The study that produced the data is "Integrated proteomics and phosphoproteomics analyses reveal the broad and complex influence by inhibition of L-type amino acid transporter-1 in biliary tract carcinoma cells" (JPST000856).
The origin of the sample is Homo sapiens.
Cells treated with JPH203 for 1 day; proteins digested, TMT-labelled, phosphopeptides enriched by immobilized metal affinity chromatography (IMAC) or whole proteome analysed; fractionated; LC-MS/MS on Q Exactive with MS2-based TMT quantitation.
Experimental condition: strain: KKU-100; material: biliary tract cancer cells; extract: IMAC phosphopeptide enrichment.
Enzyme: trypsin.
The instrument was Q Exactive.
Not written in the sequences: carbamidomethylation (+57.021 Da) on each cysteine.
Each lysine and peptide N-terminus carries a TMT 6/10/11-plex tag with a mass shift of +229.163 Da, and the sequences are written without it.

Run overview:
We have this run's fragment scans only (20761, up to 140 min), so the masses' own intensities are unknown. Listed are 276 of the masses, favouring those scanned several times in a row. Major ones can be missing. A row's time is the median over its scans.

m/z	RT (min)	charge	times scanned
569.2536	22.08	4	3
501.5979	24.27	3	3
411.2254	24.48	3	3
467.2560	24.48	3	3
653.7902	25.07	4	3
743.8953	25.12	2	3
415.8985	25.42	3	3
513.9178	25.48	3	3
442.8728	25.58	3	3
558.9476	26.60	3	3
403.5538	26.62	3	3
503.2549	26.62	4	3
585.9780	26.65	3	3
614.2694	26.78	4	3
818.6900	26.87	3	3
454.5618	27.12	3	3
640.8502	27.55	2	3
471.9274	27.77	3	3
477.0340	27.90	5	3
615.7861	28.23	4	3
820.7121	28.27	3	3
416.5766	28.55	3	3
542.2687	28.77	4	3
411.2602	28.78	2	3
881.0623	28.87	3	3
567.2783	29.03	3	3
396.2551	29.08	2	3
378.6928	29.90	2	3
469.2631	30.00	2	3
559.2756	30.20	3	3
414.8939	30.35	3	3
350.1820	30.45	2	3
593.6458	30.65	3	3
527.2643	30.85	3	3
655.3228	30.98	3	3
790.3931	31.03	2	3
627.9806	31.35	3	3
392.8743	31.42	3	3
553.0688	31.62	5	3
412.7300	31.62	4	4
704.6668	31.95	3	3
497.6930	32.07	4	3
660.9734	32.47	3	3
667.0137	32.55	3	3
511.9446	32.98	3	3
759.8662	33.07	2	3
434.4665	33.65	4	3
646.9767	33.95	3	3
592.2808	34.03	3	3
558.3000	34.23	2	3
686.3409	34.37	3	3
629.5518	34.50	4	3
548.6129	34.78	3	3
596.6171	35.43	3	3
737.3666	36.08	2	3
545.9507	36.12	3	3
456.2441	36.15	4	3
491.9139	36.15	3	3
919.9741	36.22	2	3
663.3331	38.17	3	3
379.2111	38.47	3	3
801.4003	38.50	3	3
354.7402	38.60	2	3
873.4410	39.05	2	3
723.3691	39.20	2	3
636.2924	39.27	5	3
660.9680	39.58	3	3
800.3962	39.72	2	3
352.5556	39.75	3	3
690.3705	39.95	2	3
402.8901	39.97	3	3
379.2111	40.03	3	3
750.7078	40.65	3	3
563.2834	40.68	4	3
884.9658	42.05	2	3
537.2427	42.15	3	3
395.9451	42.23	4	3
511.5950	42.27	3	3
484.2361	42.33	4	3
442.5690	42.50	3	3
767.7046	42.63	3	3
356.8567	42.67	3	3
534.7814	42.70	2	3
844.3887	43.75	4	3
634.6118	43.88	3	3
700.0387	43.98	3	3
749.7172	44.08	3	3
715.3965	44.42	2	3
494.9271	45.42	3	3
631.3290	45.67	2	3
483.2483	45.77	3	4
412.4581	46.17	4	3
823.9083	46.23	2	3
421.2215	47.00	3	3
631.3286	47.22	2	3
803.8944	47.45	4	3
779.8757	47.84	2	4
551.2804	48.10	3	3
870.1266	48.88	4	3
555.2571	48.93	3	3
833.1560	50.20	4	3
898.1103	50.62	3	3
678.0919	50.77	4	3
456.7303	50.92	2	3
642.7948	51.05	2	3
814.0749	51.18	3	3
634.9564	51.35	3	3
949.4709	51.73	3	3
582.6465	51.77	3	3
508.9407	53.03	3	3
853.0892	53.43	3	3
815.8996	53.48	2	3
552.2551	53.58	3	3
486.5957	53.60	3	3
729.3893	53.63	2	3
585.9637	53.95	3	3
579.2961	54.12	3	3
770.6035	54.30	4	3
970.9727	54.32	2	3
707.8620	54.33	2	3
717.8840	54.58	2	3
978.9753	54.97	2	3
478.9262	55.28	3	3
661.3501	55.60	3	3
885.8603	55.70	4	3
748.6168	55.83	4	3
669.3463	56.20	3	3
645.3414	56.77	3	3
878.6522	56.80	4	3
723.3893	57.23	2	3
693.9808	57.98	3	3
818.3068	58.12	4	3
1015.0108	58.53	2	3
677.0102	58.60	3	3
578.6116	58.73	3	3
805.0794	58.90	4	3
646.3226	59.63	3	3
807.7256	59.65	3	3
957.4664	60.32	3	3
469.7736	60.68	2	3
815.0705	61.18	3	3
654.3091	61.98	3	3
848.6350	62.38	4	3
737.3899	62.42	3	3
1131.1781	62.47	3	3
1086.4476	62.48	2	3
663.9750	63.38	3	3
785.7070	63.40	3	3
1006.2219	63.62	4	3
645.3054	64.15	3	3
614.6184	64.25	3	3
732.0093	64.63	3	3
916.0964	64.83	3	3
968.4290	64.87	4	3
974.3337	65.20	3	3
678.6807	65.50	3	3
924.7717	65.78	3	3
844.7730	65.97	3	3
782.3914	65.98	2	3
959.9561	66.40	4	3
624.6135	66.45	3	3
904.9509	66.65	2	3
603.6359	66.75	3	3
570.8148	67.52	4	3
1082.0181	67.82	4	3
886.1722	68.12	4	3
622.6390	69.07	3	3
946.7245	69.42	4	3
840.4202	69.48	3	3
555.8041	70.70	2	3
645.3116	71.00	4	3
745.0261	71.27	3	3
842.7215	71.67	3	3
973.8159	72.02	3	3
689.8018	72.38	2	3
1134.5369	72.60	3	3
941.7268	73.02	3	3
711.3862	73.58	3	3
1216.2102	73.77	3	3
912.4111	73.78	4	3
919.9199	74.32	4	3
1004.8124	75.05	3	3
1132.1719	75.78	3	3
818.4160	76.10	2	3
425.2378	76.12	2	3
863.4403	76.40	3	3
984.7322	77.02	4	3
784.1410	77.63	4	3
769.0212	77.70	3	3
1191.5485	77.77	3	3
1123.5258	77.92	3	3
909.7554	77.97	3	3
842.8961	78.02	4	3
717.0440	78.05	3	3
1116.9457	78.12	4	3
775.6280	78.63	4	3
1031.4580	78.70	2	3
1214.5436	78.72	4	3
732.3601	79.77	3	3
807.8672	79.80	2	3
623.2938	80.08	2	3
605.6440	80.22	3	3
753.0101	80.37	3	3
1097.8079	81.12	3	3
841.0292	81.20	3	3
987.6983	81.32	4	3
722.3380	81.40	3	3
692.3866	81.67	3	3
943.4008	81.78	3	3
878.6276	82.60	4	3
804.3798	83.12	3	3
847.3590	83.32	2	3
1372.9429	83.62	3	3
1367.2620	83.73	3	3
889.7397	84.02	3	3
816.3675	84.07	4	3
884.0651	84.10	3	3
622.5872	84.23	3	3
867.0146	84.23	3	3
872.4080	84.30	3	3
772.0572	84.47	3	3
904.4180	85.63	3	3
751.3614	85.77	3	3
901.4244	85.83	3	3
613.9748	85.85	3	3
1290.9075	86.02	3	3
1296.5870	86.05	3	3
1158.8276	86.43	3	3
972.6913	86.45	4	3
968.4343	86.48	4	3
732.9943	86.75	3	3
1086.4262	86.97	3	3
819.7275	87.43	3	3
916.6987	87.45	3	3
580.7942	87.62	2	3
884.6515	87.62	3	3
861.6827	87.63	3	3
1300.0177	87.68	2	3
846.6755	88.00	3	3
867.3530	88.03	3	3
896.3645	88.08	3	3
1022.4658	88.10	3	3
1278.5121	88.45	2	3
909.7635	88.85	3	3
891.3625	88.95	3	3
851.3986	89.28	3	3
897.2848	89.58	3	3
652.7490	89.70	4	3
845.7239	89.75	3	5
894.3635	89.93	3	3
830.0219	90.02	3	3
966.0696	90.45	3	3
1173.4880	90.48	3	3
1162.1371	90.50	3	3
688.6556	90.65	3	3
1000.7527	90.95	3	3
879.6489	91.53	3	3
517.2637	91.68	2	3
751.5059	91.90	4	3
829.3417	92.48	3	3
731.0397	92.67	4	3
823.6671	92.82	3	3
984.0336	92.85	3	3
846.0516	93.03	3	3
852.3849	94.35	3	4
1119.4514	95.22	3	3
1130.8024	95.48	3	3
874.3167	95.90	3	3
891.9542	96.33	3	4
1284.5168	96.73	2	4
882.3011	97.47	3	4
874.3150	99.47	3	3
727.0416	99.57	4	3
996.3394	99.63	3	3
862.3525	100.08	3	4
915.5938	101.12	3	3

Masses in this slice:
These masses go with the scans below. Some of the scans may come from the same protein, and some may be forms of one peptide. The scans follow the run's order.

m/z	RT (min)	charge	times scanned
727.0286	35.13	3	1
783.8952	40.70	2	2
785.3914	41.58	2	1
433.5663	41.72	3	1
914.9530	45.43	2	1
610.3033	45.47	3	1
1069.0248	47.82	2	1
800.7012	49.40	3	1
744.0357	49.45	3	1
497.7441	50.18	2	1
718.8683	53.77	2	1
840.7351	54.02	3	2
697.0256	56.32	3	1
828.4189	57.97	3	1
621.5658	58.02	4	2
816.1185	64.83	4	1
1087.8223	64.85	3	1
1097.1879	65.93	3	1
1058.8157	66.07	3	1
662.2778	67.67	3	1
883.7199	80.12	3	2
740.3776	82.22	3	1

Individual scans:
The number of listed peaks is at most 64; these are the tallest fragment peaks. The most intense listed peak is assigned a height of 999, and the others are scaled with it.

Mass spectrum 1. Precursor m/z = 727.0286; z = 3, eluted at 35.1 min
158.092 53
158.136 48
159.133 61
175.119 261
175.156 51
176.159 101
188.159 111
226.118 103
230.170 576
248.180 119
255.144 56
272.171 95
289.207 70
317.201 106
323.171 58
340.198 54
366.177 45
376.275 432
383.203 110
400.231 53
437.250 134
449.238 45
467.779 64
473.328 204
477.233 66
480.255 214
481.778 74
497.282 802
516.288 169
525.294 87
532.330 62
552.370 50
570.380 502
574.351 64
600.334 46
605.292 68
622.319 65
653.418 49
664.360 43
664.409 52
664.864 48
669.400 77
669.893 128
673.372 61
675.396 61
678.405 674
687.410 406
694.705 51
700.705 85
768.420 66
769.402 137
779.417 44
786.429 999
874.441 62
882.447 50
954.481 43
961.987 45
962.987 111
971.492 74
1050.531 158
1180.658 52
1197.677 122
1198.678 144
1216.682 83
Assignment: SCQKS[Phospho]PAQQEPPQR [98%]
Interpreted peaks:
158.092 53 y1-NH3
158.136 48 ?
159.133 61 ?
175.119 261 y1
175.156 51 ?
176.159 101 ?
188.159 111 ?
226.118 103 ?
230.170 576 intact tag
248.180 119 ?
255.144 56 ?
272.171 95 ?
289.207 70 a1
317.201 106 b1
323.171 58 PPQ internal
340.198 54 ?
366.177 45 ?
376.275 432 ?
383.203 110 y3-NH3
400.231 53 y3
437.250 134 ?
449.238 45 a2
467.779 64 ?
473.328 204 ?
477.233 66 b2
480.255 214 y4-NH3
481.778 74 b4++
497.282 802 y4
516.288 169 b5-H3PO4++
525.294 87 ?
532.330 62 ?
552.370 50 ?
570.380 502 ?
574.351 64 ?
600.334 46 b7-H3PO4++
605.292 68 b3
622.319 65 KS[Phospho]P internal
653.418 49 ?
664.360 43 b8-H3PO4++
664.409 52 ?
664.864 48 b8-H3PO4++ 13C
669.400 77 ?
669.893 128 ?
673.372 61 ?
675.396 61 ?
678.405 674 ?
687.410 406 ?
694.705 51 ?
700.705 85 ?
768.420 66 ?
769.402 137 ?
779.417 44 ?
786.429 999 ?
874.441 62 ?
882.447 50 y7
954.481 43 ?
961.987 45 ?
962.987 111 ?
971.492 74 ?
1050.531 158 y9
1180.658 52 ?
1197.677 122 ?
1198.678 144 ?
1216.682 83 ?

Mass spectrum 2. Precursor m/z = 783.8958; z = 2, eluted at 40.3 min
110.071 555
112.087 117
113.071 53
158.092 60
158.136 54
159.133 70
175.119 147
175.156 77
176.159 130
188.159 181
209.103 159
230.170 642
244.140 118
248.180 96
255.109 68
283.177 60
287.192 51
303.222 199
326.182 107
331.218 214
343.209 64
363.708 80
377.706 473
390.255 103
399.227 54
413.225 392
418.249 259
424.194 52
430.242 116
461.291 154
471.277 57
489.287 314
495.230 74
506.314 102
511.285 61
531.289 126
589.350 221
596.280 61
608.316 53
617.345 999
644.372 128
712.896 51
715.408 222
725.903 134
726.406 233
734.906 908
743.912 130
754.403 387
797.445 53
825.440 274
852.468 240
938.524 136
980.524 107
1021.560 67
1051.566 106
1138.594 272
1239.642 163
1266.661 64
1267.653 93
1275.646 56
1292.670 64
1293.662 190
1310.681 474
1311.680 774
Assignment: TSAQHALTSVS[Phospho]R [95%]
Interpreted peaks:
110.071 555 immonium H
112.087 117 immonium R-NH3
113.071 53 ?
158.092 60 y1-NH3
158.136 54 ?
159.133 70 ?
175.119 147 y1
175.156 77 ?
176.159 130 ?
188.159 181 ?
209.103 159 HA internal
230.170 642 intact tag
244.140 118 y2-H3PO4
248.180 96 ?
255.109 68 ?
283.177 60 ?
287.192 51 ?
303.222 199 a1
326.182 107 ?
331.218 214 b1
343.209 64 y3-H3PO4
363.708 80 ?
377.706 473 ?
390.255 103 a2
399.227 54 ?
413.225 392 b6++
418.249 259 b2
424.194 52 SAQH internal
430.242 116 y4-H3PO4
461.291 154 a3
471.277 57 b3-H2O
489.287 314 b3
495.230 74 ?
506.314 102 ?
511.285 61 b8-H2O++
531.289 126 y5-H3PO4
589.350 221 a4
596.280 61 ?
608.316 53 ?
617.345 999 b4
644.372 128 y6-H3PO4
712.896 51 ?
715.408 222 y7-H3PO4
725.903 134 ?
726.406 233 a5
734.906 908 p-H3PO4++
743.912 130 ?
754.403 387 b5
797.445 53 a6
825.440 274 b6
852.468 240 y8-H3PO4
938.524 136 b7
980.524 107 y9-H3PO4
1021.560 67 b8-H2O
1051.566 106 y10-H3PO4
1138.594 272 y11-H3PO4
1239.642 163 ?
1266.661 64 ?
1267.653 93 ?
1275.646 56 ?
1292.670 64 ?
1293.662 190 ?
1310.681 474 ?
1311.680 774 ?

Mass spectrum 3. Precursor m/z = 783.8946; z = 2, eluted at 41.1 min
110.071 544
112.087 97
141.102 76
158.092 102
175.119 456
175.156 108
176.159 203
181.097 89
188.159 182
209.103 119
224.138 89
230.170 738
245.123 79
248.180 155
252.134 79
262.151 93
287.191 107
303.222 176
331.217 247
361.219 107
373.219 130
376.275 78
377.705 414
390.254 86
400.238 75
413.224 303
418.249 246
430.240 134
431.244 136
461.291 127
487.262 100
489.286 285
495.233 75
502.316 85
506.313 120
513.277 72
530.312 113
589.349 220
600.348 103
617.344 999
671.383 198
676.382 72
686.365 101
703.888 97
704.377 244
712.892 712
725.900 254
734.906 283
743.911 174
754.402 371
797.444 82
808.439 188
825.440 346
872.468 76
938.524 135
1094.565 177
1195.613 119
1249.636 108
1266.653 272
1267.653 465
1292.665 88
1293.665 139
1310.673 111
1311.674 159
The same precursor as scan 2. A modification may sit on another residue here, which would move the fragments between the two sites. Recurring here: scan 2's b2, b3, b4, b5, b6, b6++, b7 and y1.
Assignment: TSAQHALTS[Phospho]VSR [95%]
Interpreted peaks:
110.071 544 immonium H
112.087 97 immonium R-NH3
141.102 76 ?
158.092 102 y1-NH3
175.119 456 y1
175.156 108 ?
176.159 203 ?
181.097 89 ?
188.159 182 ?
209.103 119 HA internal
224.138 89 ?
230.170 738 intact tag
245.123 79 y2-NH3
248.180 155 ?
252.134 79 ?
262.151 93 y2
287.191 107 ?
303.222 176 a1
331.217 247 b1
361.219 107 y3
373.219 130 ?
376.275 78 ?
377.705 414 ?
390.254 86 a2
400.238 75 b2-H2O
413.224 303 b6++
418.249 246 b2
430.240 134 y4-H3PO4
431.244 136 ?
461.291 127 a3
487.262 100 ?
489.286 285 b3
495.233 75 ?
502.316 85 ?
506.313 120 ?
513.277 72 ?
530.312 113 ?
589.349 220 a4
600.348 103 ?
617.344 999 b4
671.383 198 ?
676.382 72 ?
686.365 101 ?
703.888 97 ?
704.377 244 ?
712.892 712 ?
725.900 254 ?
734.906 283 p-H3PO4++
743.911 174 ?
754.402 371 b5
797.444 82 a6
808.439 188 ?
825.440 346 b6
872.468 76 ?
938.524 135 b7
1094.565 177 ?
1195.613 119 ?
1249.636 108 ?
1266.653 272 ?
1267.653 465 ?
1292.665 88 ?
1293.665 139 ?
1310.673 111 ?
1311.674 159 ?

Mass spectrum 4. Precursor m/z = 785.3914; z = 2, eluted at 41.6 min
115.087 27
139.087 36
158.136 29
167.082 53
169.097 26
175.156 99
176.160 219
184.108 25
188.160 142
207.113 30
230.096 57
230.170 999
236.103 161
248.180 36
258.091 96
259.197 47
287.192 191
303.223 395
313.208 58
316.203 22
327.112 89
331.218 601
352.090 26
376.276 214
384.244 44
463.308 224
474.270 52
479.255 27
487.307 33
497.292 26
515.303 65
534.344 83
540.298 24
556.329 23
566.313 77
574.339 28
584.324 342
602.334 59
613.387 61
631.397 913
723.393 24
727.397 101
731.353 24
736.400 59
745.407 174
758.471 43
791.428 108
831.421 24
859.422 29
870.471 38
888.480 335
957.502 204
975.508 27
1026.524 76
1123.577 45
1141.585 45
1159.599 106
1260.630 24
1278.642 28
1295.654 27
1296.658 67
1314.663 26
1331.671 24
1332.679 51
Assignment: TPSS[Phospho]PCPASK [99%]
Interpreted peaks:
115.087 27 ?
139.087 36 ?
158.136 29 ?
167.082 53 ?
169.097 26 PA internal
175.156 99 ?
176.160 219 ?
184.108 25 ?
188.160 142 ?
207.113 30 ?
230.096 57 PC-CO internal
230.170 999 intact tag
236.103 161 ?
248.180 36 ?
258.091 96 PC internal
259.197 47 ?
287.192 191 ?
303.223 395 a1
313.208 58 ?
316.203 22 ?
327.112 89 ?
331.218 601 b1
352.090 26 PSS[Phospho] internal
376.276 214 y1
384.244 44 ?
463.308 224 y2
474.270 52 ?
479.255 27 y7-H3PO4++
487.307 33 a3
497.292 26 b3-H2O
515.303 65 b3
534.344 83 y3
540.298 24 ?
556.329 23 ?
566.313 77 ?
574.339 28 ?
584.324 342 b4-H3PO4
602.334 59 ?
613.387 61 y4-H2O
631.397 913 y4
723.393 24 ?
727.397 101 ?
731.353 24 ?
736.400 59 p-H3PO4++
745.407 174 ?
758.471 43 ?
791.428 108 y5
831.421 24 ?
859.422 29 ?
870.471 38 y6-H2O
888.480 335 y6
957.502 204 y7-H3PO4
975.508 27 ?
1026.524 76 ?
1123.577 45 ?
1141.585 45 y9-H3PO4
1159.599 106 ?
1260.630 24 ?
1278.642 28 ?
1295.654 27 ?
1296.658 67 ?
1314.663 26 ?
1331.671 24 ?
1332.679 51 ?

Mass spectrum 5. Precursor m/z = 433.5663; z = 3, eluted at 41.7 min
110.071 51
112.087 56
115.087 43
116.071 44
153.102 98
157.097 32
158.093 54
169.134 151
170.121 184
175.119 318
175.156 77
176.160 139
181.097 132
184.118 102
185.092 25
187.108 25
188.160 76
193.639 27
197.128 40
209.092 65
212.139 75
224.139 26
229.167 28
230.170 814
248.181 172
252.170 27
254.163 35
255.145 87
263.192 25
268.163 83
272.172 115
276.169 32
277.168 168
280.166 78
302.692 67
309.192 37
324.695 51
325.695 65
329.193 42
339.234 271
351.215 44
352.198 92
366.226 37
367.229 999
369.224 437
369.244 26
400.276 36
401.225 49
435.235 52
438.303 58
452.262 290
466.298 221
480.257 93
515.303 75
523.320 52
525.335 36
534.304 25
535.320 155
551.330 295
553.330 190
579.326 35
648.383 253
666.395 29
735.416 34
Assignment: HVSPVT[Phospho]PPR [99%]
Interpreted peaks:
110.071 51 immonium H
112.087 56 immonium R-NH3
115.087 43 ?
116.071 44 ?
153.102 98 ?
157.097 32 SP-CO internal
158.093 54 y1-NH3
169.134 151 PV-CO internal
170.121 184 ?
175.119 318 y1
175.156 77 ?
176.160 139 ?
181.097 132 ?
184.118 102 b1++
185.092 25 SP internal
187.108 25 VS internal
188.160 76 ?
193.639 27 ?
197.128 40 PV internal
209.092 65 ?
212.139 75 ?
224.139 26 ?
229.167 28 ?
230.170 814 intact tag
248.181 172 ?
252.170 27 ?
254.163 35 y2-H2O
255.145 87 y2-NH3
263.192 25 ?
268.163 83 b3-H2O++
272.172 115 y2
276.169 32 y5-H3PO4++
277.168 168 b3++
280.166 78 ?
302.692 67 ?
309.192 37 ?
324.695 51 y6-H3PO4++
325.695 65 b4++
329.193 42 ?
339.234 271 a1
351.215 44 y3-H2O
352.198 92 y3-NH3
366.226 37 b5-H2O++
367.229 999 b1
369.224 437 y3
369.244 26 ?
400.276 36 ?
401.225 49 ?
435.235 52 ?
438.303 58 a2
452.262 290 y4-H3PO4
466.298 221 b2
480.257 93 ?
515.303 75 ?
523.320 52 ?
525.335 36 a3
534.304 25 ?
535.320 155 b3-H2O
551.330 295 y5-H3PO4
553.330 190 b3
579.326 35 ?
648.383 253 y6-H3PO4
666.395 29 ?
735.416 34 y7-H3PO4

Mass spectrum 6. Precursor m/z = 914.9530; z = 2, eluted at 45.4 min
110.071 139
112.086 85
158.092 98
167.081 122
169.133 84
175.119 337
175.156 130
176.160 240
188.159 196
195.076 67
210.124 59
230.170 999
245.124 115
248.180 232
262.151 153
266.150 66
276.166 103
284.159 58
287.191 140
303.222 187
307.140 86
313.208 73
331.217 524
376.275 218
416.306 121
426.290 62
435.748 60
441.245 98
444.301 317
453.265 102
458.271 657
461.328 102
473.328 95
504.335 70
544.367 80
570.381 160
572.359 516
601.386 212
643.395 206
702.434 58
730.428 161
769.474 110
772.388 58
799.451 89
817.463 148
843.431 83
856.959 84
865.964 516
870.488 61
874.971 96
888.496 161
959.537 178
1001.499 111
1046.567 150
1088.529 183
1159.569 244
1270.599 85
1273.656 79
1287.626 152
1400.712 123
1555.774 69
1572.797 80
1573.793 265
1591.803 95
Assignment: TLQASSAASSAS[Phospho]PVSR [90%]; TLQASSAASS[Phospho]ASPVSR [5%]
These differ only in where the modification sits.
Interpreted peaks, assuming the first:
110.071 139 ?
112.086 85 immonium R-NH3
158.092 98 y1-NH3
167.081 122 ?
169.133 84 ?
175.119 337 y1
175.156 130 ?
176.160 240 ?
188.159 196 ?
195.076 67 ?
210.124 59 ?
230.170 999 intact tag
245.124 115 y2-NH3
248.180 232 ?
262.151 153 y2
266.150 66 PVS-H2O internal
276.166 103 ?
284.159 58 PVS internal
287.191 140 ?
303.222 187 a1
307.140 86 ?
313.208 73 ?
331.217 524 b1
376.275 218 ?
416.306 121 a2
426.290 62 b2-H2O
435.748 60 ?
441.245 98 y4-NH3
444.301 317 b2
453.265 102 ?
458.271 657 y4
461.328 102 ?
473.328 95 ?
504.335 70 ?
544.367 80 a3
570.381 160 ?
572.359 516 b3
601.386 212 ?
643.395 206 b4
702.434 58 a5
730.428 161 b5
769.474 110 ?
772.388 58 y8-H3PO4
799.451 89 b6-H2O
817.463 148 b6
843.431 83 y9-H3PO4
856.959 84 ?
865.964 516 p-H3PO4++
870.488 61 b7-H2O
874.971 96 ?
888.496 161 b7
959.537 178 b8
1001.499 111 y11-H3PO4
1046.567 150 b9
1088.529 183 y12-H3PO4
1159.569 244 y13-H3PO4
1270.599 85 ?
1273.656 79 b12-H3PO4
1287.626 152 y14-H3PO4
1400.712 123 y15-H3PO4
1555.774 69 ?
1572.797 80 ?
1573.793 265 ?
1591.803 95 ?

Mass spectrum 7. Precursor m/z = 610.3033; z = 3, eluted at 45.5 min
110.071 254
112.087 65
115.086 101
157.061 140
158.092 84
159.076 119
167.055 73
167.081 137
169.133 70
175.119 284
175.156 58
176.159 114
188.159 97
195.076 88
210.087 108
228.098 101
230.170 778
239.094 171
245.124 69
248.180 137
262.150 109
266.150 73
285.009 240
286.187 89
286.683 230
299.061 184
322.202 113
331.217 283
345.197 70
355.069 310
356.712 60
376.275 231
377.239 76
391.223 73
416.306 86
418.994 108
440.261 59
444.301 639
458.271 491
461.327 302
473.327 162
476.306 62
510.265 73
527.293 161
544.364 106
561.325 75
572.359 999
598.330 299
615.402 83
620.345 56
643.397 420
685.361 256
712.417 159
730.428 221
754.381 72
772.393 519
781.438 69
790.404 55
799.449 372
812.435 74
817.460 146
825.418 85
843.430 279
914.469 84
The same neutral mass as scan 6, at another charge and at about the same time. The peaks in common include scan 6's b2, b3, b4, b5, b6, y1, y2 and y4.
Assignment: TLQASSAASSAS[Phospho]PVSR [99%]
Interpreted peaks:
110.071 254 ?
112.087 65 immonium R-NH3
115.086 101 ?
157.061 140 ?
158.092 84 y1-NH3
159.076 119 AS internal
167.055 73 ?
167.081 137 ?
169.133 70 ?
175.119 284 y1
175.156 58 ?
176.159 114 ?
188.159 97 ?
195.076 88 ?
210.087 108 ?
228.098 101 ?
230.170 778 intact tag
239.094 171 ?
245.124 69 y2-NH3
248.180 137 ?
262.150 109 y2
266.150 73 ?
285.009 240 ?
286.187 89 ?
286.683 230 ?
299.061 184 ?
322.202 113 ?
331.217 283 b1
345.197 70 ?
355.069 310 ?
356.712 60 ?
376.275 231 ?
377.239 76 ?
391.223 73 ?
416.306 86 a2
418.994 108 ?
440.261 59 y4-H2O
444.301 639 b2
458.271 491 y4
461.327 302 ?
473.327 162 ?
476.306 62 ?
510.265 73 ?
527.293 161 y5-H3PO4
544.364 106 a3
561.325 75 ?
572.359 999 b3
598.330 299 y6-H3PO4
615.402 83 a4
620.345 56 ?
643.397 420 b4
685.361 256 y7-H3PO4
712.417 159 b5-H2O
730.428 221 b5
754.381 72 ?
772.393 519 y8-H3PO4
781.438 69 ?
790.404 55 ?
799.449 372 b6-H2O
812.435 74 ?
817.460 146 b6
825.418 85 ?
843.430 279 y9-H3PO4
914.469 84 y10-H3PO4

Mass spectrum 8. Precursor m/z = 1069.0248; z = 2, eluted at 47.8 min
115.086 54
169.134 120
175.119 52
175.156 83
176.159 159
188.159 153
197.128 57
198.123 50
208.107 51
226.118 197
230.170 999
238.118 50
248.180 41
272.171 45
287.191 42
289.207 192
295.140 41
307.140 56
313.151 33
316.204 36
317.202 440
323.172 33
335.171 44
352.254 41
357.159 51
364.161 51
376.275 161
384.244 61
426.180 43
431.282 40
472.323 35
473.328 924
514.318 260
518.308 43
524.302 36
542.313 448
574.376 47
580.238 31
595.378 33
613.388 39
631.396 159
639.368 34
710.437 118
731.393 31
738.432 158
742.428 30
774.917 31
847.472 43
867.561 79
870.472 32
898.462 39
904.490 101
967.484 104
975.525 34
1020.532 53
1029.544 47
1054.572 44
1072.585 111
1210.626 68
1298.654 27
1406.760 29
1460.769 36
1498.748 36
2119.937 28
Assignment: SPQPVCS[Phospho]PAGSEGTPK [99%]
Interpreted peaks:
115.086 54 ?
169.134 120 PV-CO internal
175.119 52 ?
175.156 83 ?
176.159 159 ?
188.159 153 ?
197.128 57 PV internal
198.123 50 PQ-CO internal
208.107 51 ?
226.118 197 PQ internal
230.170 999 intact tag
238.118 50 ?
248.180 41 ?
272.171 45 ?
287.191 42 ?
289.207 192 a1
295.140 41 ?
307.140 56 ?
313.151 33 PAGS internal
316.204 36 ?
317.202 440 b1
323.172 33 PQP internal
335.171 44 ?
352.254 41 ?
357.159 51 PVC internal
364.161 51 ?
376.275 161 y1
384.244 61 ?
426.180 43 ?
431.282 40 ?
472.323 35 ?
473.328 924 y2
514.318 260 a3
518.308 43 ?
524.302 36 b3-H2O
542.313 448 b3
574.376 47 y3
580.238 31 ?
595.378 33 ?
613.388 39 y4-H2O
631.396 159 y4
639.368 34 b4
710.437 118 a5
731.393 31 ?
738.432 158 b5
742.428 30 y5-H2O
774.917 31 ?
847.472 43 y6
867.561 79 ?
870.472 32 a6
898.462 39 b6
904.490 101 y7
967.484 104 b7-H3PO4
975.525 34 y8
1020.532 53 ?
1029.544 47 ?
1054.572 44 y9-H2O
1072.585 111 y9
1210.626 68 ?
1298.654 27 ?
1406.760 29 ?
1460.769 36 ?
1498.748 36 ?
2119.937 28 ?

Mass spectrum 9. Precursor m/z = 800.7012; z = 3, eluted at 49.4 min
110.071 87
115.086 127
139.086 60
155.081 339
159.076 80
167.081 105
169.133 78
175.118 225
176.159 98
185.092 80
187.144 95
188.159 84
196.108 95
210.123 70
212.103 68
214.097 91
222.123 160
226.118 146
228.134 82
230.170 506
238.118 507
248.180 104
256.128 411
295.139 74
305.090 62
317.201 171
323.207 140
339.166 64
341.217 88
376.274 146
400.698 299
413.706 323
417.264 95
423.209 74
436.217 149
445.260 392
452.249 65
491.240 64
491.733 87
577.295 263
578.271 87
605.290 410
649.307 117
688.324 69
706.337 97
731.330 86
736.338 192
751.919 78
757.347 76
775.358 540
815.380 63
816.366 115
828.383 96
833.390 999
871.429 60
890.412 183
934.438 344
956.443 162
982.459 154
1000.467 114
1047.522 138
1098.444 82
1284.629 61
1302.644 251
Assignment: SQCTS[Phospho]PQPGTITPSASGCVR [98%]
Interpreted peaks:
110.071 87 ?
115.086 127 ?
139.086 60 ?
155.081 339 PG internal
159.076 80 GT internal
167.081 105 PS-H2O internal
169.133 78 ?
175.118 225 y1
176.159 98 ?
185.092 80 PS internal
187.144 95 ?
188.159 84 ?
196.108 95 ?
210.123 70 ?
212.103 68 ?
214.097 91 ?
222.123 160 ?
226.118 146 PQ internal
228.134 82 ?
230.170 506 intact tag
238.118 507 PGT-H2O internal
248.180 104 ?
256.128 411 PGT internal
295.139 74 ?
305.090 62 SGC internal
317.201 171 b1
323.207 140 ?
339.166 64 ?
341.217 88 ?
376.274 146 ?
400.698 299 ?
413.706 323 ?
417.264 95 a2
423.209 74 ?
436.217 149 ?
445.260 392 b2
452.249 65 ?
491.240 64 y4
491.733 87 ?
577.295 263 a3
578.271 87 y5
605.290 410 b3
649.307 117 y6
688.324 69 b4-H2O
706.337 97 b4
731.330 86 ?
736.338 192 y7
751.919 78 ?
757.347 76 ?
775.358 540 b5-H3PO4
815.380 63 y8-H2O
816.366 115 y8-NH3
828.383 96 ?
833.390 999 y8
871.429 60 ?
890.412 183 ?
934.438 344 y9
956.443 162 ?
982.459 154 ?
1000.467 114 b7-H3PO4
1047.522 138 y10
1098.444 82 b7
1284.629 61 y13-H2O
1302.644 251 y13

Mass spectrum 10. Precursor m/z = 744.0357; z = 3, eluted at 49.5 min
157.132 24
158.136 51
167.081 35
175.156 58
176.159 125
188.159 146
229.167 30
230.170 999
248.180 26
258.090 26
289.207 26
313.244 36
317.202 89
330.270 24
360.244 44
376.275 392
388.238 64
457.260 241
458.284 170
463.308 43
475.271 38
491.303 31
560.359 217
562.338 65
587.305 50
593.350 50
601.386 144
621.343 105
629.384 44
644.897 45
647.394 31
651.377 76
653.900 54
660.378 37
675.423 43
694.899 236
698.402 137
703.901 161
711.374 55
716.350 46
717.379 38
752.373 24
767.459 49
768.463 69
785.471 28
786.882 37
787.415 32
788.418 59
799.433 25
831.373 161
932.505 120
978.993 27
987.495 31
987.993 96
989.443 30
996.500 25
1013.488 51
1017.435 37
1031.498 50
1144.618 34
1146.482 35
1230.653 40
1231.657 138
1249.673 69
Assignment: PMEEDGEEKS[Phospho]PSK [99%]
Interpreted peaks:
157.132 24 ?
158.136 51 ?
167.081 35 ?
175.156 58 ?
176.159 125 ?
188.159 146 ?
229.167 30 ?
230.170 999 intact tag
248.180 26 ?
258.090 26 ?
289.207 26 ?
313.244 36 ?
317.202 89 ?
330.270 24 ?
360.244 44 ?
376.275 392 y1
388.238 64 ?
457.260 241 ?
458.284 170 ?
463.308 43 y2
475.271 38 ?
491.303 31 ?
560.359 217 y3
562.338 65 ?
587.305 50 b3
593.350 50 ?
601.386 144 ?
621.343 105 ?
629.384 44 y4-H3PO4
644.897 45 ?
647.394 31 ?
651.377 76 y8-H3PO4++
653.900 54 ?
660.378 37 ?
675.423 43 ?
694.899 236 ?
698.402 137 ?
703.901 161 ?
711.374 55 p-H3PO4+++
716.350 46 b4
717.379 38 ?
752.373 24 b9++
767.459 49 ?
768.463 69 ?
785.471 28 ?
786.882 37 b10-H3PO4++
787.415 32 ?
788.418 59 ?
799.433 25 ?
831.373 161 b5
932.505 120 ?
978.993 27 ?
987.495 31 ?
987.993 96 ?
989.443 30 a7
996.500 25 ?
1013.488 51 ?
1017.435 37 b7
1031.498 50 ?
1144.618 34 ?
1146.482 35 b8
1230.653 40 ?
1231.657 138 ?
1249.673 69 ?

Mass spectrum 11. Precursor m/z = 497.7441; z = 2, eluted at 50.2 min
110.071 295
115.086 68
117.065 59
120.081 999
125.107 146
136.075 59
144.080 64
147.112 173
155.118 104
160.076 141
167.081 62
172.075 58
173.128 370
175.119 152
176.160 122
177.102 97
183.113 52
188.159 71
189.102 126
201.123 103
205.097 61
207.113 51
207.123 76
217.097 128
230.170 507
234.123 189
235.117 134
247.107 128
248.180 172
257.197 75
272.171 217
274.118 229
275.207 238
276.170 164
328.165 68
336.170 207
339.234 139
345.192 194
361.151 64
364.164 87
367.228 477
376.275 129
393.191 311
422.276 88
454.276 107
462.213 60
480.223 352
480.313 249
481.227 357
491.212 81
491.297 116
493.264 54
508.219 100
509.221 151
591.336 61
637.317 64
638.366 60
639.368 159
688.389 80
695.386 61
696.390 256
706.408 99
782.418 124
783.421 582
Assignment: not identified

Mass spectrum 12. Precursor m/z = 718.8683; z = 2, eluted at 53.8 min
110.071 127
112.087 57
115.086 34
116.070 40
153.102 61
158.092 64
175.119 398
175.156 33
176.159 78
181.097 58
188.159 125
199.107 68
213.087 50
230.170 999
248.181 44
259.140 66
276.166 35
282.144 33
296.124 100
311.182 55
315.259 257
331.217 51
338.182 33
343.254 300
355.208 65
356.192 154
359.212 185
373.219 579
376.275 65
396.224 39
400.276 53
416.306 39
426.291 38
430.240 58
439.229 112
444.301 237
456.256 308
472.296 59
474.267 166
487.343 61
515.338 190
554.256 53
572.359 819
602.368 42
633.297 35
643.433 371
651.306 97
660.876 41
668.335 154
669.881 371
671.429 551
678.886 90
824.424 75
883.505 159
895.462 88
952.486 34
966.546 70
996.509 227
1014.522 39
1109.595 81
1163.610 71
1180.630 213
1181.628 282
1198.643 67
Assignment: LTAGVPDT[Phospho]PTR [99%]
Interpreted peaks:
110.071 127 ?
112.087 57 immonium R-NH3
115.086 34 ?
116.070 40 ?
153.102 61 ?
158.092 64 y1-NH3
175.119 398 y1
175.156 33 ?
176.159 78 ?
181.097 58 PT-H2O internal
188.159 125 ?
199.107 68 PT internal
213.087 50 PD internal
230.170 999 intact tag
248.181 44 ?
259.140 66 y2-NH3
276.166 35 y2
282.144 33 ?
296.124 100 ?
311.182 55 ?
315.259 257 a1
331.217 51 ?
338.182 33 ?
343.254 300 b1
355.208 65 y3-H2O
356.192 154 y3-NH3
359.212 185 ?
373.219 579 y3
376.275 65 ?
396.224 39 ?
400.276 53 ?
416.306 39 a2
426.291 38 b2-H2O
430.240 58 ?
439.229 112 ?
444.301 237 b2
456.256 308 y4-H3PO4
472.296 59 ?
474.267 166 ?
487.343 61 a3
515.338 190 b3
554.256 53 ?
572.359 819 b4
602.368 42 ?
633.297 35 ?
643.433 371 a5
651.306 97 ?
660.876 41 ?
668.335 154 y6-H3PO4
669.881 371 p-H3PO4++
671.429 551 b5
678.886 90 ?
824.424 75 y8-H3PO4
883.505 159 b7
895.462 88 y9-H3PO4
952.486 34 ?
966.546 70 b8-H3PO4
996.509 227 y10-H3PO4
1014.522 39 ?
1109.595 81 ?
1163.610 71 ?
1180.630 213 ?
1181.628 282 ?
1198.643 67 ?

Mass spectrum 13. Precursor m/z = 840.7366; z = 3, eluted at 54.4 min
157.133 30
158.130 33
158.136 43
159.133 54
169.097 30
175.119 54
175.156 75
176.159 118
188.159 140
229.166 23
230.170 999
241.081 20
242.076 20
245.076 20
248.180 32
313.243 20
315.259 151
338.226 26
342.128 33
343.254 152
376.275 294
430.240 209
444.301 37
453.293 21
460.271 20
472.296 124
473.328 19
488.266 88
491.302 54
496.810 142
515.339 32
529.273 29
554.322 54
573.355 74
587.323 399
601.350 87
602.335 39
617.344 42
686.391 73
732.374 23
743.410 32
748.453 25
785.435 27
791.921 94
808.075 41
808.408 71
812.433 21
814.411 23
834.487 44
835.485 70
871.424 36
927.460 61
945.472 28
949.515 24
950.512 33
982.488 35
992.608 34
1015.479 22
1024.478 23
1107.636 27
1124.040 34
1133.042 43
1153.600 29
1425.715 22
Assignment: unassigned

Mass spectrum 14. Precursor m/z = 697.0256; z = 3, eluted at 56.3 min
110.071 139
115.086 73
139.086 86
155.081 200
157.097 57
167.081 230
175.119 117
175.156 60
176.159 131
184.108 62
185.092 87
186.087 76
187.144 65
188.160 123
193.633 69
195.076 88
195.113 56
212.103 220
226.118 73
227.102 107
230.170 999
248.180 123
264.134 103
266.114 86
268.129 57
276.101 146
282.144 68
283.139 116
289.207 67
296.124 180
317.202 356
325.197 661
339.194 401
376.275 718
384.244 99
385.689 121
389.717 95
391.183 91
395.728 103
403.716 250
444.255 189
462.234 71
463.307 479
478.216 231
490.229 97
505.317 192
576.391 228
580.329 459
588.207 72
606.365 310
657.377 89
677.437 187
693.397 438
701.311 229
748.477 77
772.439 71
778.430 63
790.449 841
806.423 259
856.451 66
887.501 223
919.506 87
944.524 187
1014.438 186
Assignment: SPPS[Phospho]PELQGPPSTEK [99%]
Interpreted peaks:
110.071 139 ?
115.086 73 ?
139.086 86 ?
155.081 200 ?
157.097 57 ?
167.081 230 ?
175.119 117 ?
175.156 60 ?
176.159 131 ?
184.108 62 ?
185.092 87 ?
186.087 76 ?
187.144 65 ?
188.160 123 ?
193.633 69 ?
195.076 88 ?
195.113 56 ?
212.103 220 ?
226.118 73 ?
227.102 107 ?
230.170 999 intact tag
248.180 123 ?
264.134 103 PPS-H2O internal
266.114 86 ?
268.129 57 ?
276.101 146 ?
282.144 68 PPS internal
283.139 116 QGP internal
289.207 67 a1
296.124 180 ?
317.202 356 b1
325.197 661 ?
339.194 401 ?
376.275 718 y1
384.244 99 ?
385.689 121 ?
389.717 95 ?
391.183 91 ?
395.728 103 y5++
403.716 250 ?
444.255 189 y6++
462.234 71 ?
463.307 479 ?
478.216 231 ?
490.229 97 ?
505.317 192 y2
576.391 228 ?
580.329 459 b4-H3PO4
588.207 72 PPS[Phospho]PE internal
606.365 310 y3
657.377 89 ?
677.437 187 ?
693.397 438 y4
701.311 229 ?
748.477 77 ?
772.439 71 y5-H2O
778.430 63 ?
790.449 841 y5
806.423 259 b6-H3PO4
856.451 66 ?
887.501 223 y6
919.506 87 b7-H3PO4
944.524 187 y7
1014.438 186 ?

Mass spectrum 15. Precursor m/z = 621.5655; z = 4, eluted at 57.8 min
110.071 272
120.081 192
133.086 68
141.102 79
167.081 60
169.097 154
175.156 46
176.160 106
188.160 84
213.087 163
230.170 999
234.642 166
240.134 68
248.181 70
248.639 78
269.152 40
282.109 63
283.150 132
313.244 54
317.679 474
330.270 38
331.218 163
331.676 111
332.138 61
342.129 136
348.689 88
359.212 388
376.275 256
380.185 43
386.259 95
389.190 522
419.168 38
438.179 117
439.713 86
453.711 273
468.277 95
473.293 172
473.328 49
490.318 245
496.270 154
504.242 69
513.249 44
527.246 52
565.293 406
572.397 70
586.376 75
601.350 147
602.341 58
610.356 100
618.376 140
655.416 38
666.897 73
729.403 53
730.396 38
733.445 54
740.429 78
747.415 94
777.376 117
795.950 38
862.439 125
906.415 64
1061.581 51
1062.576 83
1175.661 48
Assignment: EHS[Phospho]PDEFIKDEQNK [99%]
Interpreted peaks:
110.071 272 immonium H
120.081 192 immonium F
133.086 68 ?
141.102 79 ?
167.081 60 ?
169.097 154 ?
175.156 46 ?
176.160 106 ?
188.160 84 ?
213.087 163 PD internal
230.170 999 intact tag
234.642 166 ?
240.134 68 ?
248.181 70 ?
248.639 78 b2++
269.152 40 ?
282.109 63 ?
283.150 132 b3-H3PO4++
313.244 54 ?
317.679 474 ?
330.270 38 ?
331.218 163 a1
331.676 111 b4-H3PO4++
332.138 61 b3++
342.129 136 PDE internal
348.689 88 ?
359.212 388 b1
376.275 256 y1
380.185 43 ?
386.259 95 ?
389.190 522 b5-H3PO4++
419.168 38 ?
438.179 117 b5++
439.713 86 ?
453.711 273 b6-H3PO4++
468.277 95 a2
473.293 172 y2-NH3
473.328 49 ?
490.318 245 y2
496.270 154 b2
504.242 69 ?
513.249 44 ?
527.246 52 b7-H3PO4++
565.293 406 b3-H3PO4
572.397 70 ?
586.376 75 IKD internal
601.350 147 y3-NH3
602.341 58 ?
610.356 100 y6++
618.376 140 y3
655.416 38 ?
666.897 73 y7++
729.403 53 y4-H2O
730.396 38 y4-NH3
733.445 54 FIKD internal
740.429 78 y8++
747.415 94 y4
777.376 117 b5-H3PO4
795.950 38 y9-H2O++
862.439 125 y5
906.415 64 b6-H3PO4
1061.581 51 ?
1062.576 83 ?
1175.661 48 ?

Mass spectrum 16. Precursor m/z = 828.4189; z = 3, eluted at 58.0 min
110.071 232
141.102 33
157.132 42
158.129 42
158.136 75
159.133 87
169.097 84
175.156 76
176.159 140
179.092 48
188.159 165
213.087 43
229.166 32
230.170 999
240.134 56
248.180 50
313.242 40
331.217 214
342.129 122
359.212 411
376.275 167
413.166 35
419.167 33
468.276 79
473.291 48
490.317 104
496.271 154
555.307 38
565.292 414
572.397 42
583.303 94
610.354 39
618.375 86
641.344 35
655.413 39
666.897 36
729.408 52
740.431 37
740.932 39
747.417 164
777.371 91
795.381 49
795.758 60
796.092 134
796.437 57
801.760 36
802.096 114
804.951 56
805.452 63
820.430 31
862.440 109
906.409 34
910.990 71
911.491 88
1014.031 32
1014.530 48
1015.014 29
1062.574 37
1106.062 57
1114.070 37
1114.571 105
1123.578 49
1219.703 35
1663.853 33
Same neutral mass as scan 15, in a different charge state and at about the same time. Recurring here: scan 15's y1, y2, y3, y4, y5, y6++, y7++ and y8++.
Assignment: EHS[Phospho]PDEFIKDEQNK [99%]
Interpreted peaks:
110.071 232 immonium H
141.102 33 ?
157.132 42 ?
158.129 42 ?
158.136 75 ?
159.133 87 ?
169.097 84 ?
175.156 76 ?
176.159 140 ?
179.092 48 ?
188.159 165 ?
213.087 43 PD internal
229.166 32 ?
230.170 999 intact tag
240.134 56 ?
248.180 50 ?
313.242 40 ?
331.217 214 a1
342.129 122 PDE internal
359.212 411 b1
376.275 167 y1
413.166 35 ?
419.167 33 ?
468.276 79 a2
473.291 48 y2-NH3
490.317 104 y2
496.271 154 b2
555.307 38 ?
565.292 414 b3-H3PO4
572.397 42 ?
583.303 94 ?
610.354 39 y6++
618.375 86 y3
641.344 35 ?
655.413 39 ?
666.897 36 y7++
729.408 52 y4-H2O
740.431 37 y8++
740.932 39 y8++ 13C
747.417 164 y4
777.371 91 b5-H3PO4
795.381 49 ?
795.758 60 p-H3PO4+++
796.092 134 p-H3PO4+++ 13C
796.437 57 y9-NH3++
801.760 36 ?
802.096 114 ?
804.951 56 y9++
805.452 63 y9++ 13C
820.430 31 ?
862.440 109 y5
906.409 34 b6-H3PO4
910.990 71 y11++
911.491 88 y11++ 13C
1014.031 32 y13-H3PO4++
1014.530 48 y13-H3PO4++ 13C
1015.014 29 ?
1062.574 37 ?
1106.062 57 ?
1114.070 37 ?
1114.571 105 ?
1123.578 49 ?
1219.703 35 y6
1663.853 33 ?

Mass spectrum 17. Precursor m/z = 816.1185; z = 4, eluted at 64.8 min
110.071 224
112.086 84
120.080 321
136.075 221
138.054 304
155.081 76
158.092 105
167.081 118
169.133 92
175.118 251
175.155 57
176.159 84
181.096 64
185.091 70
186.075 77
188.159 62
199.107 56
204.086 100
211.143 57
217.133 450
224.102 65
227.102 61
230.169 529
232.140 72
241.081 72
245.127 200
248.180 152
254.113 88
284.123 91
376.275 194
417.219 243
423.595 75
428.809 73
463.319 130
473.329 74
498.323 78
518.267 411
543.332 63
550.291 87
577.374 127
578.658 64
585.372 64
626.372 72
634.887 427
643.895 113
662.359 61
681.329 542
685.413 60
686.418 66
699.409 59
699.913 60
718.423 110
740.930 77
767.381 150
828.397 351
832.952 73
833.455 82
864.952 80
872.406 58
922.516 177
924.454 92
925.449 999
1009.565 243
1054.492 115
Assignment: RLKS[Phospho]VEDEM[Oxidation]DS[Phospho]PGEEPFYTGQGR [99%]
Interpreted peaks:
110.071 224 ?
112.086 84 immonium R-NH3
120.080 321 immonium F
136.075 221 immonium Y
138.054 304 ?
155.081 76 PG internal
158.092 105 y1-NH3
167.081 118 ?
169.133 92 ?
175.118 251 y1
175.155 57 ?
176.159 84 ?
181.096 64 ?
185.091 70 ?
186.075 77 ?
188.159 62 ?
199.107 56 EP-CO internal
204.086 100 ?
211.143 57 ?
217.133 450 PF-CO internal
224.102 65 ?
227.102 61 EP internal
230.169 529 intact tag
232.140 72 y2
241.081 72 ?
245.127 200 PF internal
248.180 152 ?
254.113 88 ?
284.123 91 PGE internal
376.275 194 ?
417.219 243 y4
423.595 75 ?
428.809 73 b3++
463.319 130 b4-H3PO4++
473.329 74 ?
498.323 78 ?
518.267 411 y5
543.332 63 ?
550.291 87 ?
577.374 127 b6-H3PO4++
578.658 64 ?
585.372 64 ?
626.372 72 ?
634.887 427 b7-H3PO4++
643.895 113 ?
662.359 61 ?
681.329 542 y6
685.413 60 ?
686.418 66 ?
699.409 59 b8-H3PO4++
699.913 60 b8-H3PO4++ 13C
718.423 110 ?
740.930 77 ?
767.381 150 ?
828.397 351 y7
832.952 73 ?
833.455 82 ?
864.952 80 ?
872.406 58 ?
922.516 177 ?
924.454 92 ?
925.449 999 y8
1009.565 243 ?
1054.492 115 y9

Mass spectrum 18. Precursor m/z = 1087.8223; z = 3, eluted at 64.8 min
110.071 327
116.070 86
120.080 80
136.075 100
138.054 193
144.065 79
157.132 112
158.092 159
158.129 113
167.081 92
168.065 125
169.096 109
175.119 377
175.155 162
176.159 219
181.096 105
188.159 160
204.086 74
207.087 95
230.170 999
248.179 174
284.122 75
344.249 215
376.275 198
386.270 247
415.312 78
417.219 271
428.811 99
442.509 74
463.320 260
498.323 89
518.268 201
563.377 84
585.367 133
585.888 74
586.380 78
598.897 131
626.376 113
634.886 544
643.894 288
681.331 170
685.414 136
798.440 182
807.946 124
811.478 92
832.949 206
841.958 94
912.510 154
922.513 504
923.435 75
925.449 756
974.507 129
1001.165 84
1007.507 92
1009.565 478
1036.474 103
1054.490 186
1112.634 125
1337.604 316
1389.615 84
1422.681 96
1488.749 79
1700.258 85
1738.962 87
Same neutral mass as scan 17, at another charge and at about the same time. Recurring here: that scan's b3++, y1, y4, y5, y6, y8 and y9.
Assignment: RLKS[Phospho]VEDEM[Oxidation]DS[Phospho]PGEEPFYTGQGR [99%]
Interpreted peaks:
110.071 327 ?
116.070 86 ?
120.080 80 immonium F
136.075 100 immonium Y
138.054 193 ?
144.065 79 ?
157.132 112 ?
158.092 159 y1-NH3
158.129 113 ?
167.081 92 ?
168.065 125 ?
169.096 109 ?
175.119 377 y1
175.155 162 ?
176.159 219 ?
181.096 105 ?
188.159 160 ?
204.086 74 ?
207.087 95 ?
230.170 999 intact tag
248.179 174 ?
284.122 75 PGE internal
344.249 215 ?
376.275 198 ?
386.270 247 b1
415.312 78 ?
417.219 271 y4
428.811 99 b3++
442.509 74 ?
463.320 260 b4-H3PO4++
498.323 89 ?
518.268 201 y5
563.377 84 ?
585.367 133 ?
585.888 74 ?
586.380 78 ?
598.897 131 ?
626.376 113 ?
634.886 544 b7-H3PO4++
643.894 288 ?
681.331 170 y6
685.414 136 ?
798.440 182 ?
807.946 124 ?
811.478 92 ?
832.949 206 ?
841.958 94 ?
912.510 154 ?
922.513 504 ?
923.435 75 ?
925.449 756 y8
974.507 129 ?
1001.165 84 ?
1007.507 92 ?
1009.565 478 ?
1036.474 103 y9-H2O
1054.490 186 y9
1112.634 125 ?
1337.604 316 y12
1389.615 84 y22-H3PO4++
1422.681 96 ?
1488.749 79 ?
1700.258 85 ?
1738.962 87 ?

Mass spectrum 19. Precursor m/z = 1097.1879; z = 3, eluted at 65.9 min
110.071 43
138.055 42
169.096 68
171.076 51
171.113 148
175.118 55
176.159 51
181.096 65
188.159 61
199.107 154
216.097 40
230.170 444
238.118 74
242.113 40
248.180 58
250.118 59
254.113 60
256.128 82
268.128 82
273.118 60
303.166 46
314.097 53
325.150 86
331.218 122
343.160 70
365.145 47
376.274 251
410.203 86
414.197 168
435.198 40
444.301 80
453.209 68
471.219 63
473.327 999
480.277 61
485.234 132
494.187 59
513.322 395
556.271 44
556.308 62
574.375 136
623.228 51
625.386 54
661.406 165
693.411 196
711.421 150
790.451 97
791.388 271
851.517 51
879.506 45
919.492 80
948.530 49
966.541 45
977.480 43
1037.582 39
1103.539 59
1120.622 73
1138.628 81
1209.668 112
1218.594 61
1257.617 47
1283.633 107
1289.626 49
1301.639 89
Assignment: TLS[Phospho]PTPASATAPTSQGIPTS[Phospho]DEESTPK [75%]; TLS[Phospho]PTPASATAPTSQGIPT[Phospho]SDEESTPK [10%]; TLS[Phospho]PTPASATAPTS[Phospho]QGIPTSDEESTPK [5%]; TLS[Phospho]PTPASATAPT[Phospho]SQGIPTSDEESTPK [5%]
These differ only in where the modification sits.
Interpreted peaks, assuming the first:
110.071 43 ?
138.055 42 ?
169.096 68 PA internal
171.076 51 ?
171.113 148 GI internal
175.118 55 ?
176.159 51 ?
181.096 65 PT-H2O internal
188.159 61 ?
199.107 154 PT internal
216.097 40 SQ internal
230.170 444 intact tag
238.118 74 PAS-H2O internal
242.113 40 ?
248.180 58 ?
250.118 59 ?
254.113 60 ?
256.128 82 PAS internal
268.128 82 ?
273.118 60 SQG internal
303.166 46 ?
314.097 53 ?
325.150 86 ?
331.218 122 b1
343.160 70 ?
365.145 47 ?
376.274 251 y1
410.203 86 ?
414.197 168 PTSQ internal
435.198 40 ?
444.301 80 b2
453.209 68 ?
471.219 63 PTSQG internal
473.327 999 y2
480.277 61 ?
485.234 132 ?
494.187 59 ?
513.322 395 b3-H3PO4
556.271 44 ?
556.308 62 ?
574.375 136 y3
623.228 51 ?
625.386 54 ?
661.406 165 y4
693.411 196 ?
711.421 150 b5-H3PO4
790.451 97 y5
791.388 271 b5-H2O
851.517 51 ?
879.506 45 b7-H3PO4
919.492 80 y6
948.530 49 ?
966.541 45 b8-H3PO4
977.480 43 b7
1037.582 39 b9-H3PO4
1103.539 59 y8-H3PO4
1120.622 73 ?
1138.628 81 b10-H3PO4
1209.668 112 b11-H3PO4
1218.594 61 b10-H2O
1257.617 47 ?
1283.633 107 ?
1289.626 49 b11-H2O
1301.639 89 y10-H3PO4

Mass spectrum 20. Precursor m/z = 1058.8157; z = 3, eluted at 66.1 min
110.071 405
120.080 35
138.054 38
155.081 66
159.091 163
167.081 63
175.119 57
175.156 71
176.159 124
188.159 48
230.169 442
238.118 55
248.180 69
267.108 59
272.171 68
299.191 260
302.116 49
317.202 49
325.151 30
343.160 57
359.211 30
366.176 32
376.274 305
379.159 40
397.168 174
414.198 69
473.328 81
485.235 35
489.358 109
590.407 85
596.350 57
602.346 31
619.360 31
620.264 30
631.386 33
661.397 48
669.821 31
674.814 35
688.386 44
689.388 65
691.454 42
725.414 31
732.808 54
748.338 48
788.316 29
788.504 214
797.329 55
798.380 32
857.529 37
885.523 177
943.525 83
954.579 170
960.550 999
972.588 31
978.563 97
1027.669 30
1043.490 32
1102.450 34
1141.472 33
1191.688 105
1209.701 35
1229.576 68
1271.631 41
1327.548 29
Assignment: S[Phospho]PGSGSQSSGWHEVEPGM[Oxidation]PS[Phospho]PTTLK [95%]
Interpreted peaks:
110.071 405 immonium H
120.080 35 ?
138.054 38 ?
155.081 66 ?
159.091 163 immonium W
167.081 63 ?
175.119 57 ?
175.156 71 ?
176.159 124 ?
188.159 48 ?
230.169 442 intact tag
238.118 55 ?
248.180 69 ?
267.108 59 ?
272.171 68 ?
299.191 260 ?
302.116 49 PGM[Oxidation] internal
317.202 49 ?
325.151 30 ?
343.160 57 ?
359.211 30 ?
366.176 32 HEV internal
376.274 305 y1
379.159 40 ?
397.168 174 b1
414.198 69 ?
473.328 81 ?
485.235 35 ?
489.358 109 y2
590.407 85 y3
596.350 57 ?
602.346 31 ?
619.360 31 ?
620.264 30 b4-H2O
631.386 33 ?
661.397 48 ?
669.821 31 ?
674.814 35 ?
688.386 44 ?
689.388 65 ?
691.454 42 y4
725.414 31 ?
732.808 54 b12++
748.338 48 b13-H3PO4++
788.316 29 b13-H2O++
788.504 214 y5
797.329 55 b13++
798.380 32 ?
857.529 37 y6-H3PO4
885.523 177 ?
943.525 83 ?
954.579 170 y7-H3PO4
960.550 999 ?
972.588 31 ?
978.563 97 ?
1027.669 30 ?
1043.490 32 b10-H3PO4
1102.450 34 ?
1141.472 33 b10
1191.688 105 ?
1209.701 35 ?
1229.576 68 b11-H3PO4
1271.631 41 ?
1327.548 29 b11

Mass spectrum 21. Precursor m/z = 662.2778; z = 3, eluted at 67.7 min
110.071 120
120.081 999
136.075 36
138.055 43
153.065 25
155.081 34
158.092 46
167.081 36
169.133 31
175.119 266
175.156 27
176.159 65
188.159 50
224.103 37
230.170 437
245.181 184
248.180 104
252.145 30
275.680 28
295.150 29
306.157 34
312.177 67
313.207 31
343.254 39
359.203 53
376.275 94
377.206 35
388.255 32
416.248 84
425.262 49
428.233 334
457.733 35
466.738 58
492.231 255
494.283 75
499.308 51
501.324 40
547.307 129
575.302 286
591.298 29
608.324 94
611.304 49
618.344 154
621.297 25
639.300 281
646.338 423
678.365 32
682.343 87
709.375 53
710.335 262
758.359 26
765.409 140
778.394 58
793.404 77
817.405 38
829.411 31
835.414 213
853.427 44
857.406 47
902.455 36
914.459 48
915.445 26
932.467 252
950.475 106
Assignment: M[Oxidation]DFAFPGS[Phospho]TNS[Phospho]LHR [95%]
Interpreted peaks:
110.071 120 immonium H
120.081 999 immonium F
136.075 36 ?
138.055 43 ?
153.065 25 ?
155.081 34 ?
158.092 46 y1-NH3
167.081 36 ?
169.133 31 ?
175.119 266 y1
175.156 27 ?
176.159 65 ?
188.159 50 ?
224.103 37 ?
230.170 437 intact tag
245.181 184 ?
248.180 104 ?
252.145 30 ?
275.680 28 ?
295.150 29 y2-NH3
306.157 34 ?
312.177 67 y2
313.207 31 ?
343.254 39 ?
359.203 53 ?
376.275 94 ?
377.206 35 b1
388.255 32 ?
416.248 84 ?
425.262 49 y3
428.233 334 b2-CH4SO
457.733 35 ?
466.738 58 ?
492.231 255 b2
494.283 75 y4-H3PO4
499.308 51 ?
501.324 40 ?
547.307 129 ?
575.302 286 b3-CH4SO
591.298 29 ?
608.324 94 y5-H3PO4
611.304 49 a3
618.344 154 ?
621.297 25 ?
639.300 281 b3
646.338 423 b4-CH4SO
678.365 32 ?
682.343 87 a4
709.375 53 y6-H3PO4
710.335 262 b4
758.359 26 ?
765.409 140 ?
778.394 58 ?
793.404 77 b5-CH4SO
817.405 38 ?
829.411 31 a5
835.414 213 ?
853.427 44 ?
857.406 47 b5
902.455 36 ?
914.459 48 ?
915.445 26 ?
932.467 252 ?
950.475 106 ?

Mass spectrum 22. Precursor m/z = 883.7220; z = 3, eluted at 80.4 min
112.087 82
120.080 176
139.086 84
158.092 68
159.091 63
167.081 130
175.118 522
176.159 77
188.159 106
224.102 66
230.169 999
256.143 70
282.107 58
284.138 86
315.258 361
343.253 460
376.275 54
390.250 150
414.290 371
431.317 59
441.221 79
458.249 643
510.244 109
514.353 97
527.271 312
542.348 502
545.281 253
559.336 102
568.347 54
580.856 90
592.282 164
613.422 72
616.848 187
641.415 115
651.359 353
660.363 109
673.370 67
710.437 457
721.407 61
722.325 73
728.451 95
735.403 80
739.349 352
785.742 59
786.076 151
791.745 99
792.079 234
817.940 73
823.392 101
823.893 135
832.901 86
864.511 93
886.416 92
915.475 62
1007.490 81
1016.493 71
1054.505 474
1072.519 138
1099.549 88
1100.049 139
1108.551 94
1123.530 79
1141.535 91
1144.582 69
Assignment: unidentified

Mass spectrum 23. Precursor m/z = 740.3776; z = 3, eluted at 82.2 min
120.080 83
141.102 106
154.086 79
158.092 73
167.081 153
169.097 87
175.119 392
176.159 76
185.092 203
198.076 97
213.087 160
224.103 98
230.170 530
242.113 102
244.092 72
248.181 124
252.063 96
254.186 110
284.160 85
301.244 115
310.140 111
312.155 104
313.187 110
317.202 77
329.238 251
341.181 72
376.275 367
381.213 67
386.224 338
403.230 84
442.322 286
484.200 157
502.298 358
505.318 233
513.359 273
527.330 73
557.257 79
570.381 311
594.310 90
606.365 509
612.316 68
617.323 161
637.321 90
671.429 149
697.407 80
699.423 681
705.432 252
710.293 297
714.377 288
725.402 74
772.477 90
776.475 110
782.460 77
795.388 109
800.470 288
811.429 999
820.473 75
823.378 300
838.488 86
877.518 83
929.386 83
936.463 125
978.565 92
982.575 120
Assignment: VLAGETLS[Phospho]VNDPPDVLDR [98%]
Interpreted peaks:
120.080 83 ?
141.102 106 ?
154.086 79 ?
158.092 73 y1-NH3
167.081 153 ?
169.097 87 ?
175.119 392 y1
176.159 76 ?
185.092 203 DP-CO internal
198.076 97 ?
213.087 160 DP internal
224.103 98 ?
230.170 530 intact tag
242.113 102 ?
244.092 72 ?
248.181 124 ?
252.063 96 ?
254.186 110 ?
284.160 85 ?
301.244 115 a1
310.140 111 DPP internal
312.155 104 PDV internal
313.187 110 ?
317.202 77 ?
329.238 251 b1
341.181 72 ?
376.275 367 ?
381.213 67 ?
386.224 338 ?
403.230 84 y3
442.322 286 b2
484.200 157 ?
502.298 358 y4
505.318 233 ?
513.359 273 b3
527.330 73 ?
557.257 79 ?
570.381 311 b4
594.310 90 ?
606.365 509 ?
612.316 68 ?
617.323 161 y5
637.321 90 PPDVLD internal
671.429 149 a5
697.407 80 ?
699.423 681 b5
705.432 252 ?
710.293 297 ?
714.377 288 y6
725.402 74 ?
772.477 90 a6
776.475 110 ?
782.460 77 b6-H2O
795.388 109 ?
800.470 288 b6
811.429 999 y7
820.473 75 ?
823.378 300 ?
838.488 86 ?
877.518 83 ?
929.386 83 ?
936.463 125 ?
978.565 92 ?
982.575 120 b8-H3PO4

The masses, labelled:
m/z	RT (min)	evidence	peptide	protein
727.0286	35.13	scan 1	SCQKS[Phospho]PAQQEPPQR	AFF1
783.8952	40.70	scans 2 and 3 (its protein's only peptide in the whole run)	TSAQHALTSVS[Phospho]R	CXCR4 (rests on one peptide)
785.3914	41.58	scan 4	TPSS[Phospho]PCPASK	INCENP
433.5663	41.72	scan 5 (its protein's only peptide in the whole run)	HVSPVT[Phospho]PPR	ADAM9 (rests on one peptide)
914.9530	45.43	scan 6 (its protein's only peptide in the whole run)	TLQASSAASSAS[Phospho]PVSR (site uncertain)	XRCC1 (rests on one peptide)
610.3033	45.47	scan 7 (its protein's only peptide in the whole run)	TLQASSAASSAS[Phospho]PVSR	XRCC1 (rests on one peptide)
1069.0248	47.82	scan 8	SPQPVCS[Phospho]PAGSEGTPK	NIPBL
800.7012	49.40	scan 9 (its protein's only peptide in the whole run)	SQCTS[Phospho]PQPGTITPSASGCVR	STOX2 (rests on one peptide)
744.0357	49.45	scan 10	PMEEDGEEKS[Phospho]PSK	ILF3
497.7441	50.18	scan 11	unknown	-
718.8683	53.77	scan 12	LTAGVPDT[Phospho]PTR	ITGB4
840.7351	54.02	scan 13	unknown	-
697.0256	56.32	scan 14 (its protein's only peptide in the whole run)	SPPS[Phospho]PELQGPPSTEK	BCL2L12 (rests on one peptide)
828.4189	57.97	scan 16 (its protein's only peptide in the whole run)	EHS[Phospho]PDEFIKDEQNK	NMI (rests on one peptide)
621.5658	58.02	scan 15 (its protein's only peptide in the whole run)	EHS[Phospho]PDEFIKDEQNK	NMI (rests on one peptide)
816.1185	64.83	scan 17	RLKS[Phospho]VEDEM[Oxidation]DS[Phospho]PGEEPFYTGQGR	NFIA
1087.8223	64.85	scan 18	RLKS[Phospho]VEDEM[Oxidation]DS[Phospho]PGEEPFYTGQGR	NFIA
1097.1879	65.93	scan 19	TLS[Phospho]PTPASATAPTSQGIPTS[Phospho]DEESTPK (site uncertain)	INCENP
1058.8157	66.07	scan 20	S[Phospho]PGSGSQSSGWHEVEPGM[Oxidation]PS[Phospho]PTTLK	NFIA
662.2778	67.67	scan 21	M[Oxidation]DFAFPGS[Phospho]TNS[Phospho]LHR	ITGB4
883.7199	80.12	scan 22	unknown	-
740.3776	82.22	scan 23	VLAGETLS[Phospho]VNDPPDVLDR	ILF3

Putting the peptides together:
- Scans 4 and 19: 2 peptides of Inner centromere protein (INCENP, Q9NQS7). These scans cover residues 195-221 and 478-487 of its 918 residues.
- Scans 10 and 23: 2 peptides of Interleukin enhancer-binding factor 3 (ILF3, Q12906). These scans cover residues 183-200 and 373-385 of its 894 residues.
- Scans 12 and 21: 2 peptides of Integrin beta-4 (ITGB4, P16144). These scans cover residues 1447-1460 and 1523-1533 of its 1822 residues.
- Scans 17, 18 and 20: 2 peptides of Nuclear factor 1 A-type (NFIA, Q12857). These scans cover residues 277-324 of its 509 residues.